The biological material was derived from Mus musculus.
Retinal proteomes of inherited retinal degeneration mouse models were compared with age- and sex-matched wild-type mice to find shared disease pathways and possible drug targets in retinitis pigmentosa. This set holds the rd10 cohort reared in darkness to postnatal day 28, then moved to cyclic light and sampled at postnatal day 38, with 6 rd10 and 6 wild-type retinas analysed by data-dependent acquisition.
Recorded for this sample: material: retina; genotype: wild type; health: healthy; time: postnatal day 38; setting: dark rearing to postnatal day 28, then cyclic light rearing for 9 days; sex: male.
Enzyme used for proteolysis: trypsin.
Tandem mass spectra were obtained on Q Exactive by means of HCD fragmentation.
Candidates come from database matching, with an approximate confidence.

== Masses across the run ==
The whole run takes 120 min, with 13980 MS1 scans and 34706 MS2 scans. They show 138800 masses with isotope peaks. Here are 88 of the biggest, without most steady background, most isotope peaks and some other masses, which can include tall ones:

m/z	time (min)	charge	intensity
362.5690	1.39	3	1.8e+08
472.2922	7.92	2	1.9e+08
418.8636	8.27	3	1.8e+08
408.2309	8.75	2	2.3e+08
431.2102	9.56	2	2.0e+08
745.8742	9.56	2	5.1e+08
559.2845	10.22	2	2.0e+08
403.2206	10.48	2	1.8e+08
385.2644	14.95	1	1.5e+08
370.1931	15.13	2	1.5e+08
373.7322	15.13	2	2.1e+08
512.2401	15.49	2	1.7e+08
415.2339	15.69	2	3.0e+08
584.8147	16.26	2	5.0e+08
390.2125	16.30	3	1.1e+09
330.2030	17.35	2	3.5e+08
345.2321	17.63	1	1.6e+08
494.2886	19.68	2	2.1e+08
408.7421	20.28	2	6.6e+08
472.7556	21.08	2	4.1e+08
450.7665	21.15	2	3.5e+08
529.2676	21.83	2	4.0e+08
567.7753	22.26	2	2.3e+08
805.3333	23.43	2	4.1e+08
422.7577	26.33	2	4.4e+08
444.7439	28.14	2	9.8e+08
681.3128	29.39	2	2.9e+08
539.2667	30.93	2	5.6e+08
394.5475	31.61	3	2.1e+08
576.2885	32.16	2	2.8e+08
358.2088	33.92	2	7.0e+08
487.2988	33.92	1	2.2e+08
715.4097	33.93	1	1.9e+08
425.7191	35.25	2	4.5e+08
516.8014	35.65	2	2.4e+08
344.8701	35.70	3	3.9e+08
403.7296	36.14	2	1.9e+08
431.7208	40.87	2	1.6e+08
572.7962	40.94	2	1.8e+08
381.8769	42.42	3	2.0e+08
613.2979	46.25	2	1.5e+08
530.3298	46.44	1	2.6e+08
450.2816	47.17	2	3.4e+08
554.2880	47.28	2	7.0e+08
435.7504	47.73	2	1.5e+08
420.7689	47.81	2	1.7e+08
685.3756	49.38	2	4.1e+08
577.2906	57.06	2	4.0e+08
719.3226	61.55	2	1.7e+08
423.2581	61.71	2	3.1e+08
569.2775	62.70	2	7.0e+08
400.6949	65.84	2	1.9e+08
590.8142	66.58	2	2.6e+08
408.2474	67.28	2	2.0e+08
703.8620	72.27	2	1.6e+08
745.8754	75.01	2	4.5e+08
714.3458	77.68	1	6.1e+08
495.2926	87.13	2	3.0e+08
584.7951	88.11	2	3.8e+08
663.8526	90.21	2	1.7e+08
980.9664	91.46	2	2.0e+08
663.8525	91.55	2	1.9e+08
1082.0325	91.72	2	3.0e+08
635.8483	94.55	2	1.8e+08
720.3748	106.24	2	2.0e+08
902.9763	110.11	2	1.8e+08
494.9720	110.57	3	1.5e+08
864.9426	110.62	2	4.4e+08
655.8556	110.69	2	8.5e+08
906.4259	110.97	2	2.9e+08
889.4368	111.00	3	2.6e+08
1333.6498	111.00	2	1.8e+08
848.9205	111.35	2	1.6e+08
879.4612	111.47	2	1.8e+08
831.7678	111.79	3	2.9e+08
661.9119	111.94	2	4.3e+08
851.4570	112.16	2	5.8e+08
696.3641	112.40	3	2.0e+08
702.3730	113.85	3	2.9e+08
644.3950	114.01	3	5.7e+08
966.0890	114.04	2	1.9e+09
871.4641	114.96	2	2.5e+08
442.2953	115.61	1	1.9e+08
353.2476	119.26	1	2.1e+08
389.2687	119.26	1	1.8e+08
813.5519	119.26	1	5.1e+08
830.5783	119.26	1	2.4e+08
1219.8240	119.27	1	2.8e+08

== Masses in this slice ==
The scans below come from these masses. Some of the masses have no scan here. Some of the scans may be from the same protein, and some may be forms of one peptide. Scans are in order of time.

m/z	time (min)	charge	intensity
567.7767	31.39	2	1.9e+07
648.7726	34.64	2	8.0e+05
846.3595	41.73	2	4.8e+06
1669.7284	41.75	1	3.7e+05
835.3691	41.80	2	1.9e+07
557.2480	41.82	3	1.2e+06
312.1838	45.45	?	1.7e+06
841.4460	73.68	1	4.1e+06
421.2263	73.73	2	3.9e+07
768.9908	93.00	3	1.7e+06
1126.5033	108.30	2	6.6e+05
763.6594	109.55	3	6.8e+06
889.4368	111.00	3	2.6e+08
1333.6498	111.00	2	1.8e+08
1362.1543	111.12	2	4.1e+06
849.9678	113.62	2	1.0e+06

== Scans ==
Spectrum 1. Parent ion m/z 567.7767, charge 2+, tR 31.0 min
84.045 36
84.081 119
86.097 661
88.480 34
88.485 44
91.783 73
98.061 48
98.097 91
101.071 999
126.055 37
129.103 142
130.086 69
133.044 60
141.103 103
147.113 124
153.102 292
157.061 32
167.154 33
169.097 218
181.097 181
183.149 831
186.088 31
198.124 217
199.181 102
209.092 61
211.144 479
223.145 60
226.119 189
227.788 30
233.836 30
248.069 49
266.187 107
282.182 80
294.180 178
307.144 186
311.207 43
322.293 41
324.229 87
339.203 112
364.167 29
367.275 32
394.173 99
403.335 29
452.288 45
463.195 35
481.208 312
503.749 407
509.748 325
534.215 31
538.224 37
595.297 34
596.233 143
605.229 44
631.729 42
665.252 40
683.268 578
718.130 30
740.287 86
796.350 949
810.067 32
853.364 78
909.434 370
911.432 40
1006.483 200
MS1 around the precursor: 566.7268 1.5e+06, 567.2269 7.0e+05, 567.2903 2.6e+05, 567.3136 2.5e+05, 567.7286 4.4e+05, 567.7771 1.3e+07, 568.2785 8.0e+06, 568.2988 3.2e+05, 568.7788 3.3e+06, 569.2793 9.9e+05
Assignments: 84.081 = immonium K-NH3, 86.097 = immonium L/I, 101.071 = a1, 129.103 = y1-H2O, 130.086 = y1-NH3, 133.044 = immonium C(cam), 147.113 = y1, 183.149 = internal-PI-CO, 198.124 = a2, 211.144 = internal-PI, 226.119 = b2, 248.069 = internal-SC[Carbamidomethyl], 307.144 = y2, 311.207 = a3, 324.229 = internal-PIL, 339.203 = b3, 394.173 = y3, 452.288 = b4, 463.195 = y4-H2O, 481.208 = y4, 503.749 = y9(2+), 596.233 = y5, 665.252 = y6-H2O, 683.268 = y6, 796.350 = y7, 909.434 = y8, 1006.483 = y9
Proposed sequence: [Carbamidomethyl]-APILSDSSC[Carbamidomethyl]K
Chance of being right: 0.80
Runners-up: n/a
From: Serine protease 1 (PRSS1, P00760, Bos taurus), a common contaminant, if the peptide is right

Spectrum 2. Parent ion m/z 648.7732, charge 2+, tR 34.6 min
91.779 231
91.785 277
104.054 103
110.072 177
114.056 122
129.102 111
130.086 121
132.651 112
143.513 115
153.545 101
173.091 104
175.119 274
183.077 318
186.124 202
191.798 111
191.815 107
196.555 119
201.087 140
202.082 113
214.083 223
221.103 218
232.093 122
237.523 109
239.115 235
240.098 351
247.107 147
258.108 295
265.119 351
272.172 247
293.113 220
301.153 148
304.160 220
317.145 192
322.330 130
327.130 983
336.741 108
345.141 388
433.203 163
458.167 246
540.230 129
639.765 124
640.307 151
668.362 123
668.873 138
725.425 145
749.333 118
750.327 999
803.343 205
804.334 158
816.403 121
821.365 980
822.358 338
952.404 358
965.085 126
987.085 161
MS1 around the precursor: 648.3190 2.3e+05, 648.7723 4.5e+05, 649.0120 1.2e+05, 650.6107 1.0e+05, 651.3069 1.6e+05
Assignments: 104.054 = immonium M, 114.056 = b1, 173.091 = a2, 175.119 = y1, 183.077 = b2-H2O, 201.087 = b2, 214.083 = internal-SGS-H2O, 232.093 = internal-SGS, 240.098 = b3-H2O, 258.108 = b3, 304.160 = y2, 317.145 = a4, 327.130 = b4-H2O, 345.141 = b4, 433.203 = y3, 458.167 = b5-H2O, 639.765 = prec-H2O(2+), 750.327 = y6, 804.334 = y7-NH3, 821.365 = y7, 952.404 = y8
Proposed sequence: [Acetyl]-ASGSMATSEEER
Chance of being right: 0.99
Runners-up: n/a
From: cAMP-dependent protein kinase type I-alpha regulatory subunit (Prkar1a, Q9DBC7)

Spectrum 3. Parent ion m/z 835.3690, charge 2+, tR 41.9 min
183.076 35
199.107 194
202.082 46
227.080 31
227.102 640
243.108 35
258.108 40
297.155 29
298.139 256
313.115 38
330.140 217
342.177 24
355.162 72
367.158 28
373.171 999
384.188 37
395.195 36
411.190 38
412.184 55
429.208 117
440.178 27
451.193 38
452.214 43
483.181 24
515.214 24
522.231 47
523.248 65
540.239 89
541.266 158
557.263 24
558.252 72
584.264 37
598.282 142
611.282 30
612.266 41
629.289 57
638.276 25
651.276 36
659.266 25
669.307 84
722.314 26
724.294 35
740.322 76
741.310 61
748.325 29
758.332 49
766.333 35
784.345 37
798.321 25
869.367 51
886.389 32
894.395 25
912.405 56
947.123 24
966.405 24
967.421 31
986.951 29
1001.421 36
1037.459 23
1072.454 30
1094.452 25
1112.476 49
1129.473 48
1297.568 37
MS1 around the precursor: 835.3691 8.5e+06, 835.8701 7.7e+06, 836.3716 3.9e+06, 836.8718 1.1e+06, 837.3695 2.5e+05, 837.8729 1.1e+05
Assignments: 199.107 = internal-PE-CO, 202.082 = b2, 227.102 = internal-PE, 243.108 = internal-NQ, 258.108 = y3-H2O, 297.155 = internal-AGPA, 298.139 = internal-APE, 313.115 = b3-NH3, 330.140 = b3, 342.177 = internal-NQV, 355.162 = y4-H2O, 373.171 = y4, 395.195 = internal-PAPE, 412.184 = b4-NH3, 429.208 = b4, 523.248 = y6-H2O, 540.239 = b5-H2O, 541.266 = y6, 558.252 = b5, 598.282 = y7, 611.282 = b6-H2O, 612.266 = b6-NH3, 629.289 = b6, 740.322 = b7-H2O, 741.310 = b7-NH3, 758.332 = b7, 766.333 = y9-H2O, 784.345 = y9, 798.321 = b8-NH3, 869.367 = b9-NH3, 886.389 = b9, 894.395 = y11-H2O, 912.405 = y11, 1001.421 = b10, 1072.454 = b11, 1112.476 = y13, 1129.473 = b12, 1297.568 = b14
Proposed sequence: SNQVEAEGADAGPAPEAG
Chance of being right: 0.99
Runners-up: n/a
From: Peripherin-2 (Prph2, P15499)

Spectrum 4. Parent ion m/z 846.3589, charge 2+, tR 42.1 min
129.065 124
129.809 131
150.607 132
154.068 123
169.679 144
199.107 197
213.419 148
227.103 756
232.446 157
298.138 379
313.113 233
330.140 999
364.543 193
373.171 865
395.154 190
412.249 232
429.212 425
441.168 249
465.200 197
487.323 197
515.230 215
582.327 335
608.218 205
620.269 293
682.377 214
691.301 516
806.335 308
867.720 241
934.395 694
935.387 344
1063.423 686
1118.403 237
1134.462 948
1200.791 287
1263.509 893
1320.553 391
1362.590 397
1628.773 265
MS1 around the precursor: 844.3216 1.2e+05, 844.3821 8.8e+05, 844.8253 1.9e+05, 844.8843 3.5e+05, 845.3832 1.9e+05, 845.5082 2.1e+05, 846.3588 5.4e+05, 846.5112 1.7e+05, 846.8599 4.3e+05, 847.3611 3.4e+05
Relative to scan 3, the neutral mass is about 21.98 Da heavier. Recurring here: scan 3's b3 and b4. Moved by the same mass: that scan's y4 to 395.154, y7 to 620.269, y9 to 806.335, y11 to 934.395, y13 to 1134.462.
Assignments: 129.065 = y2-H2O, 313.113 = b3-NH3, 330.140 = b3, 395.154 = y4, 429.212 = b4, 620.269 = y7, 691.301 = y8, 806.335 = y9, 934.395 = y11, 1063.423 = y12, 1134.462 = y13, 1263.509 = y14, 1362.590 = y15
Proposed sequence: SNQVEAEGADAGPAPEAG and a sodium ion in place of a proton (+21.982 Da), position not fixed by the fragments
Chance of being right: 0.90
Runners-up: n/a
From: Peripherin-2 (Prph2, P15499)

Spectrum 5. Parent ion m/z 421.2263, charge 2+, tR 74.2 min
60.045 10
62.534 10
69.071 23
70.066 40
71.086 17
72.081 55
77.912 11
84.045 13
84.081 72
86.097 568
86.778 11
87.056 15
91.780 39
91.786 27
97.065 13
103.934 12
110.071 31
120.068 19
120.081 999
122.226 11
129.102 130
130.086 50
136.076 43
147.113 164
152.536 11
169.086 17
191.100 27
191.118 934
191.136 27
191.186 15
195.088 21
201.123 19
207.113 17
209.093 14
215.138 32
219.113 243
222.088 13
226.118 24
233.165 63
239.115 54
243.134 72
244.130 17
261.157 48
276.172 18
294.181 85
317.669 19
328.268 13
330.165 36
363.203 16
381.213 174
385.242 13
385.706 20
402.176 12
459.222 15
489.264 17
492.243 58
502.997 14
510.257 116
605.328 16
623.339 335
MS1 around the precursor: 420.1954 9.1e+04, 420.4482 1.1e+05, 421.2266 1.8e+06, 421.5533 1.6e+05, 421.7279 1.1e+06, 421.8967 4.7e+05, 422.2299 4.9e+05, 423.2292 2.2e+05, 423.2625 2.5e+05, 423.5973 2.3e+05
Assignments: 60.045 = immonium S, 84.045 = immonium E-H2O, 84.081 = immonium K-NH3, 86.097 = immonium L/I, 120.081 = immonium F, 129.102 = y1-H2O, 130.086 = y1-NH3, 147.113 = y1, 191.118 = a2, 215.138 = internal-LE-CO, 219.113 = b2, 243.134 = internal-LE, 276.172 = y2-H2O, 294.181 = y2, 330.165 = internal-LES, 363.203 = y3-H2O, 381.213 = y3, 385.706 = y6(2+), 492.243 = y4-H2O, 510.257 = y4, 605.328 = y5-H2O, 623.339 = y5
Proposed sequence: AFLESFK
Chance of being right: 0.99
Runners-up: n/a
From: Peripherin-2 (Prph2, P15499)

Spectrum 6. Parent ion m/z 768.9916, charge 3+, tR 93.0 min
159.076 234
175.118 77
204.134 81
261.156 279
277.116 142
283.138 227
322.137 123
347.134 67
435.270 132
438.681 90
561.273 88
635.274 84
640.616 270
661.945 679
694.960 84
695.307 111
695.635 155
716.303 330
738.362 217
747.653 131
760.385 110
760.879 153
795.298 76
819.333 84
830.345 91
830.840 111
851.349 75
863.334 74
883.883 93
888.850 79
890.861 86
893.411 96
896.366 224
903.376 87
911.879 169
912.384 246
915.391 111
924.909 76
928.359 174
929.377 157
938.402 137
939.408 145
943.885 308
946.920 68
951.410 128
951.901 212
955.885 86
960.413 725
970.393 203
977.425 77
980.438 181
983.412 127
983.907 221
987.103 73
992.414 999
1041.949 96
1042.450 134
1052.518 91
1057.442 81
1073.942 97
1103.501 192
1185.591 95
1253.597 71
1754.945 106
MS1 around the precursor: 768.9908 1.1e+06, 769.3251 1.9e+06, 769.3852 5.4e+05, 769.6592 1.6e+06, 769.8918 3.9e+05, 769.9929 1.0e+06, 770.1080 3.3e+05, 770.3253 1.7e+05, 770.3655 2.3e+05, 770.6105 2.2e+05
Assignments: 159.076 = b2, 204.134 = y2, 261.156 = y3, 283.138 = internal-PGQ, 322.137 = b3, 661.945 = y18(3+), 716.303 = y19(3+), 747.653 = prec-CH4SO(3+), 851.349 = y15(2+), 915.391 = y16(2+), 943.885 = y17(2+), 960.413 = y18-CH4SO(2+), 983.412 = y18-H2O(2+), 983.907 = y18-NH3(2+), 992.414 = y18(2+), 1041.949 = y19-CH4SO(2+), 1042.450 = y19-CH4SO(2+) M+1, 1073.942 = y19(2+)
Proposed sequence: SAYPGQITSNM[Oxidation]FC[Carbamidomethyl]AGYLEGGK plus a calcium ion in place of two protons (+37.947 Da), site not determined
Chance of being right: 0.30
Runners-up: SAYP[Oxidation]GQITSNMFC[Carbamidomethyl]AGYLEGGK and a calcium ion in place of two protons (+37.947 Da), position not fixed by the fragments (0.10)
The doubt is over which residue is modified.
From: Serine protease 1 (PRSS1, P00760, Bos taurus), a common contaminant, if the peptide is right

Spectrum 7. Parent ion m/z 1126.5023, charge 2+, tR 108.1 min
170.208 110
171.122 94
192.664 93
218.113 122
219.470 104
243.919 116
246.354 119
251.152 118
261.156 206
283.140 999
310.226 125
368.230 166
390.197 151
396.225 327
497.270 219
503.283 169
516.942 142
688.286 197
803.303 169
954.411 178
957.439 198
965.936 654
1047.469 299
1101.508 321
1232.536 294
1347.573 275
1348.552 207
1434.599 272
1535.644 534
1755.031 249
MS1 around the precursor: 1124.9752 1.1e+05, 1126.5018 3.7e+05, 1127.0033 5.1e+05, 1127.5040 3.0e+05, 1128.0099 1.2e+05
Assignments: 261.156 = y3, 283.140 = internal-PGQ, 390.197 = y4, 396.225 = internal-PGQI, 497.270 = internal-PGQIT, 503.283 = y5, 965.936 = y18(2+), 1047.469 = y19(2+), 1101.508 = y10, 1232.536 = y11, 1347.573 = y12, 1434.599 = y13, 1535.644 = y14
Proposed sequence: SAYPGQITSN[Deamidated]MFC[Carbamidomethyl]AGYLEGGK
Chance of being right: 0.99
Runners-up: n/a
From: Serine protease 1 (PRSS1, P00760, Bos taurus), a common contaminant

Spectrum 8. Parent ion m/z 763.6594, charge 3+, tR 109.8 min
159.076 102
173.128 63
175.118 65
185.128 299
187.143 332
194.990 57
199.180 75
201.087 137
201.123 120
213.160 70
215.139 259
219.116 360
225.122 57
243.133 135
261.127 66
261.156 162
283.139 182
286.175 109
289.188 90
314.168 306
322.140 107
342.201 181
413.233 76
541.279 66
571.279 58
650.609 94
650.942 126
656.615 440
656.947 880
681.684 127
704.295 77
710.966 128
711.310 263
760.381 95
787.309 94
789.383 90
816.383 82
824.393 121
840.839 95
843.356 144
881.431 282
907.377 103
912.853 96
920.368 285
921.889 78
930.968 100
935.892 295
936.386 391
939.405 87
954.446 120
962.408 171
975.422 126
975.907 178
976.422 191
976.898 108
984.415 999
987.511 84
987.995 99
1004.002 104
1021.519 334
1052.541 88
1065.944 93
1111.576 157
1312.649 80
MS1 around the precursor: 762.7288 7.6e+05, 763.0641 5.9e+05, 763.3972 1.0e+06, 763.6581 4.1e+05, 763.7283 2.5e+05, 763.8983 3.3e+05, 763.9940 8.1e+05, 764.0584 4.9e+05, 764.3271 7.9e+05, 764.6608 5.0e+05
Assignments: 159.076 = b2, 261.156 = y3, 283.139 = internal-PGQ, 322.140 = b3, 656.615 = y18(3+), 656.947 = y18(3+) M+1, 704.295 = y6, 710.966 = y19(3+), 843.356 = y15(2+), 907.377 = y16(2+), 935.892 = y17(2+), 936.386 = y17(2+) M+1, 975.422 = y18-H2O(2+), 975.907 = y18-NH3(2+), 984.415 = y18(2+), 1065.944 = y19(2+)
Proposed sequence: SAYPGQITSNMFC[Carbamidomethyl]AGYLEGGK with a calcium ion in place of two protons (+37.947 Da); the site is not settled
Chance of being right: 0.40
Runners-up: n/a
From: Serine protease 1 (PRSS1, P00760, Bos taurus), a common contaminant, if the peptide is right

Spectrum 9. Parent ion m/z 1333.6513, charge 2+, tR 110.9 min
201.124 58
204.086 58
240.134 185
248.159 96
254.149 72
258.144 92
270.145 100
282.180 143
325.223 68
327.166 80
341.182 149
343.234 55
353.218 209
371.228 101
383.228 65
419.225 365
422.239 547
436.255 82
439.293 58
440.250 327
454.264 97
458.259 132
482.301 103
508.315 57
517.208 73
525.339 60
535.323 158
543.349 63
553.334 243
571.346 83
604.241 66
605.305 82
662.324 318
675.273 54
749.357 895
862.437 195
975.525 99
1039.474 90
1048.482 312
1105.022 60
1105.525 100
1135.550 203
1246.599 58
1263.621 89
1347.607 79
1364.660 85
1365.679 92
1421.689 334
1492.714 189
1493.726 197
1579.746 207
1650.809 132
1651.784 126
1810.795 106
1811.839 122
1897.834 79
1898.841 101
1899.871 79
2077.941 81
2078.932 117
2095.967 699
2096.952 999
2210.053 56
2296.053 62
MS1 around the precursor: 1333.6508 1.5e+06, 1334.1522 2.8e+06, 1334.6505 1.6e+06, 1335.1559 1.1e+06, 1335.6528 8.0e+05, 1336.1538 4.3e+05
Assignments: 201.124 = internal-SI, 240.134 = b3-H2O, 248.159 = y2, 258.144 = b3, 343.234 = a4, 353.218 = b4-H2O, 371.228 = b4, 419.225 = y4, 440.250 = b5-H2O, 458.259 = b5, 517.208 = internal-PTSC[Carbamidomethyl]A, 543.349 = a6, 553.334 = b6-H2O, 571.346 = b6, 604.241 = internal-PTSC[Carbamidomethyl]AS, 605.305 = y5, 662.324 = y6, 749.357 = y7, 862.437 = y8, 975.525 = y9, 1039.474 = y20-H2O(2+), 1048.482 = y20(2+), 1105.022 = y21(2+), 1105.525 = y21(2+) M+1, 1135.550 = y10, 1246.599 = y11-NH3, 1263.621 = y11, 1364.660 = y12, 1421.689 = y13, 1492.714 = y14, 1493.726 = y14 M+1, 1579.746 = y15, 1650.809 = y16, 1810.795 = y17, 1897.834 = y18, 1898.841 = y18 M+1, 2077.941 = y20-H2O, 2078.932 = y20-NH3, 2095.967 = y20, 2296.053 = y22
Proposed sequence: VASISLPTSC[Carbamidomethyl]ASAGTQC[Carbamidomethyl]LISGWGNTK
Chance of being right: 0.99
Runners-up: n/a
From: Serine protease 1 (PRSS1, P00760, Bos taurus), a common contaminant

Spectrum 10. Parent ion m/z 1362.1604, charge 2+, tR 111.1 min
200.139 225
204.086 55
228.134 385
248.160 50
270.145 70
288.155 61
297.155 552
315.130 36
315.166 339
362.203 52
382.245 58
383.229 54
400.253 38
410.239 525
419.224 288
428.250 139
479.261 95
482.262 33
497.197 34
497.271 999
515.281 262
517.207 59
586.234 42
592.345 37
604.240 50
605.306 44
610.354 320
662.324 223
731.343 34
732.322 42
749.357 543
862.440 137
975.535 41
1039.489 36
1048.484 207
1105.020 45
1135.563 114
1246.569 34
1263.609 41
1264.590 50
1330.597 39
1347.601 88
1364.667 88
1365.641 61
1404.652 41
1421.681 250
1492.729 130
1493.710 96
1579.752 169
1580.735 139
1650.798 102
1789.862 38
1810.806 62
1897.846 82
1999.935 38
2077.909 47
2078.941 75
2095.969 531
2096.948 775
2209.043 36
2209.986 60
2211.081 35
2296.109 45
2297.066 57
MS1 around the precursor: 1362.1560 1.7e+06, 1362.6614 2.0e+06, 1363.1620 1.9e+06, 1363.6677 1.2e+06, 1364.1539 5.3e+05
Relative to scan 9, the neutral mass is about 57.02 Da heavier. The peaks in common include that scan's y14, y15, y16, y17, y18, y20, y20(2+) and y21(2+). Shifted by that mass: scan 9's b3 to 315.166, b4 to 428.250, b5 to 515.281.
Assignments: 200.139 = a2, 228.134 = b2, 248.160 = y2, 270.145 = internal-SIS-H2O, 288.155 = internal-SIS, 297.155 = b3-H2O, 315.166 = b3, 362.203 = y3, 400.253 = a4, 410.239 = b4-H2O, 419.224 = y4, 428.250 = b4, 497.271 = b5-H2O, 515.281 = b5, 517.207 = internal-PTSC[Carbamidomethyl]A, 604.240 = internal-PTSC[Carbamidomethyl]AS, 605.306 = y5, 610.354 = b6-H2O, 662.324 = y6, 731.343 = y7-H2O, 732.322 = y7-NH3, 749.357 = y7, 862.440 = y8, 975.535 = y9, 1048.484 = y20(2+), 1105.020 = y21(2+), 1135.563 = y10, 1263.609 = y11, 1364.667 = y12, 1404.652 = y13-NH3, 1421.681 = y13, 1492.729 = y14, 1579.752 = y15, 1650.798 = y16, 1810.806 = y17, 1897.846 = y18, 2078.941 = y20-NH3, 2095.969 = y20, 2209.043 = y21
Proposed sequence: [Carbamidomethyl]-VASISLPTSC[Carbamidomethyl]ASAGTQC[Carbamidomethyl]LISGWGNTK
Chance of being right: 0.75
Runners-up: n/a
From: Serine protease 1 (PRSS1, P00760, Bos taurus), a common contaminant, if the peptide is right

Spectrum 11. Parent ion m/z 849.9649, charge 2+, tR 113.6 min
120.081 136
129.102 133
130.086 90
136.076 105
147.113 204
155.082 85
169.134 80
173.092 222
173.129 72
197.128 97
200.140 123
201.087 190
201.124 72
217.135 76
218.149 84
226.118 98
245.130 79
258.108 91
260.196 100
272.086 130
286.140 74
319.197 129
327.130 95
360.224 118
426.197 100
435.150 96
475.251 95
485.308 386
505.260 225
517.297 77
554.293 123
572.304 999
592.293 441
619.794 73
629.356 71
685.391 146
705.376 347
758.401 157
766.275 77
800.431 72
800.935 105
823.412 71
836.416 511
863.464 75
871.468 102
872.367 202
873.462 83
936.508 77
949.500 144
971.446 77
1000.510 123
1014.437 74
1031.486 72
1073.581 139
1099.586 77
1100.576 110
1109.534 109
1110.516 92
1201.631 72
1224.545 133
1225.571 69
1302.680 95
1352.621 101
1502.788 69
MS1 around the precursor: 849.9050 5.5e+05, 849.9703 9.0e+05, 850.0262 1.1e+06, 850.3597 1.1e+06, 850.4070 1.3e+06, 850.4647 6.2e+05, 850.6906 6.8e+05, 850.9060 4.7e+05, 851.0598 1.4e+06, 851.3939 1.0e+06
Assignments: 129.102 = y1-H2O, 130.086 = y1-NH3, 147.113 = y1, 169.134 = a2, 197.128 = b2, 260.196 = y2, 517.297 = y5, 800.431 = y15(2+), 800.935 = y15(2+) M+1, 873.462 = y8, 1073.581 = y10, 1201.631 = y11, 1302.680 = y12
Proposed sequence: VPSLTQTVENIGAELK
Chance of being right: 0.90
Runners-up: n/a
From: Proton-coupled zinc antiporter SLC30A9, mitochondrial (Slc30a9, Q5IRJ6)

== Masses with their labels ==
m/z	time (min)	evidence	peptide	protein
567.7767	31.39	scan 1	[Carbamidomethyl]-APILSDSSC[Carbamidomethyl]K (uncertain)	PRSS1 of Bos taurus, a contaminant, if the peptide is right
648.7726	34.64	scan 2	[Acetyl]-ASGSMATSEEER	Prkar1a
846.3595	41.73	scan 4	SNQVEAEGADAGPAPEAG + a sodium ion in place of a proton (+21.982 Da) (site open)	Prph2
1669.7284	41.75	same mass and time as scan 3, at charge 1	SNQVEAEGADAGPAPEAG	Prph2
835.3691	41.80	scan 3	SNQVEAEGADAGPAPEAG	Prph2
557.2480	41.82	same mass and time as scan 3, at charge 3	SNQVEAEGADAGPAPEAG	Prph2
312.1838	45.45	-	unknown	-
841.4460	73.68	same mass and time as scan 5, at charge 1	AFLESFK	Prph2
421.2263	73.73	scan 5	AFLESFK	Prph2
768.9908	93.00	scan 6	SAYPGQITSNM[Oxidation]FC[Carbamidomethyl]AGYLEGGK plus a calcium ion in place of two protons (+37.947 Da), site not determined (only a guess)	PRSS1 of Bos taurus, a contaminant, if the peptide is right
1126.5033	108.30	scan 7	SAYPGQITSN[Deamidated]MFC[Carbamidomethyl]AGYLEGGK	PRSS1 of Bos taurus, a contaminant
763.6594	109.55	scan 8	SAYPGQITSNMFC[Carbamidomethyl]AGYLEGGK with a calcium ion in place of two protons (+37.947 Da) (unlocalised) (only a guess)	PRSS1 of Bos taurus, a contaminant, if the peptide is right
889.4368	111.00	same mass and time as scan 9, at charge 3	VASISLPTSC[Carbamidomethyl]ASAGTQC[Carbamidomethyl]LISGWGNTK	PRSS1 of Bos taurus, a contaminant
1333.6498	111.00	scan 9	VASISLPTSC[Carbamidomethyl]ASAGTQC[Carbamidomethyl]LISGWGNTK	PRSS1 of Bos taurus, a contaminant
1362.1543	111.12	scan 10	[Carbamidomethyl]-VASISLPTSC[Carbamidomethyl]ASAGTQC[Carbamidomethyl]LISGWGNTK (uncertain)	PRSS1 of Bos taurus, a contaminant, if the peptide is right
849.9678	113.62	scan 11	VPSLTQTVENIGAELK	Slc30a9

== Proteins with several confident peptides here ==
- Scans 3, 4 and 5: 2 peptides of Peripherin-2 (Prph2, P15499). These scans cover residues 318-324 and 329-346 of its 346 residues.
- Scans 7 and 9: 2 peptides of Serine protease 1 (PRSS1, P00760, Bos taurus), a common contaminant. These scans cover residues 123-148 and 173-193 of its 246 residues. Scans 1, 6, 8 and 10 may belong here too.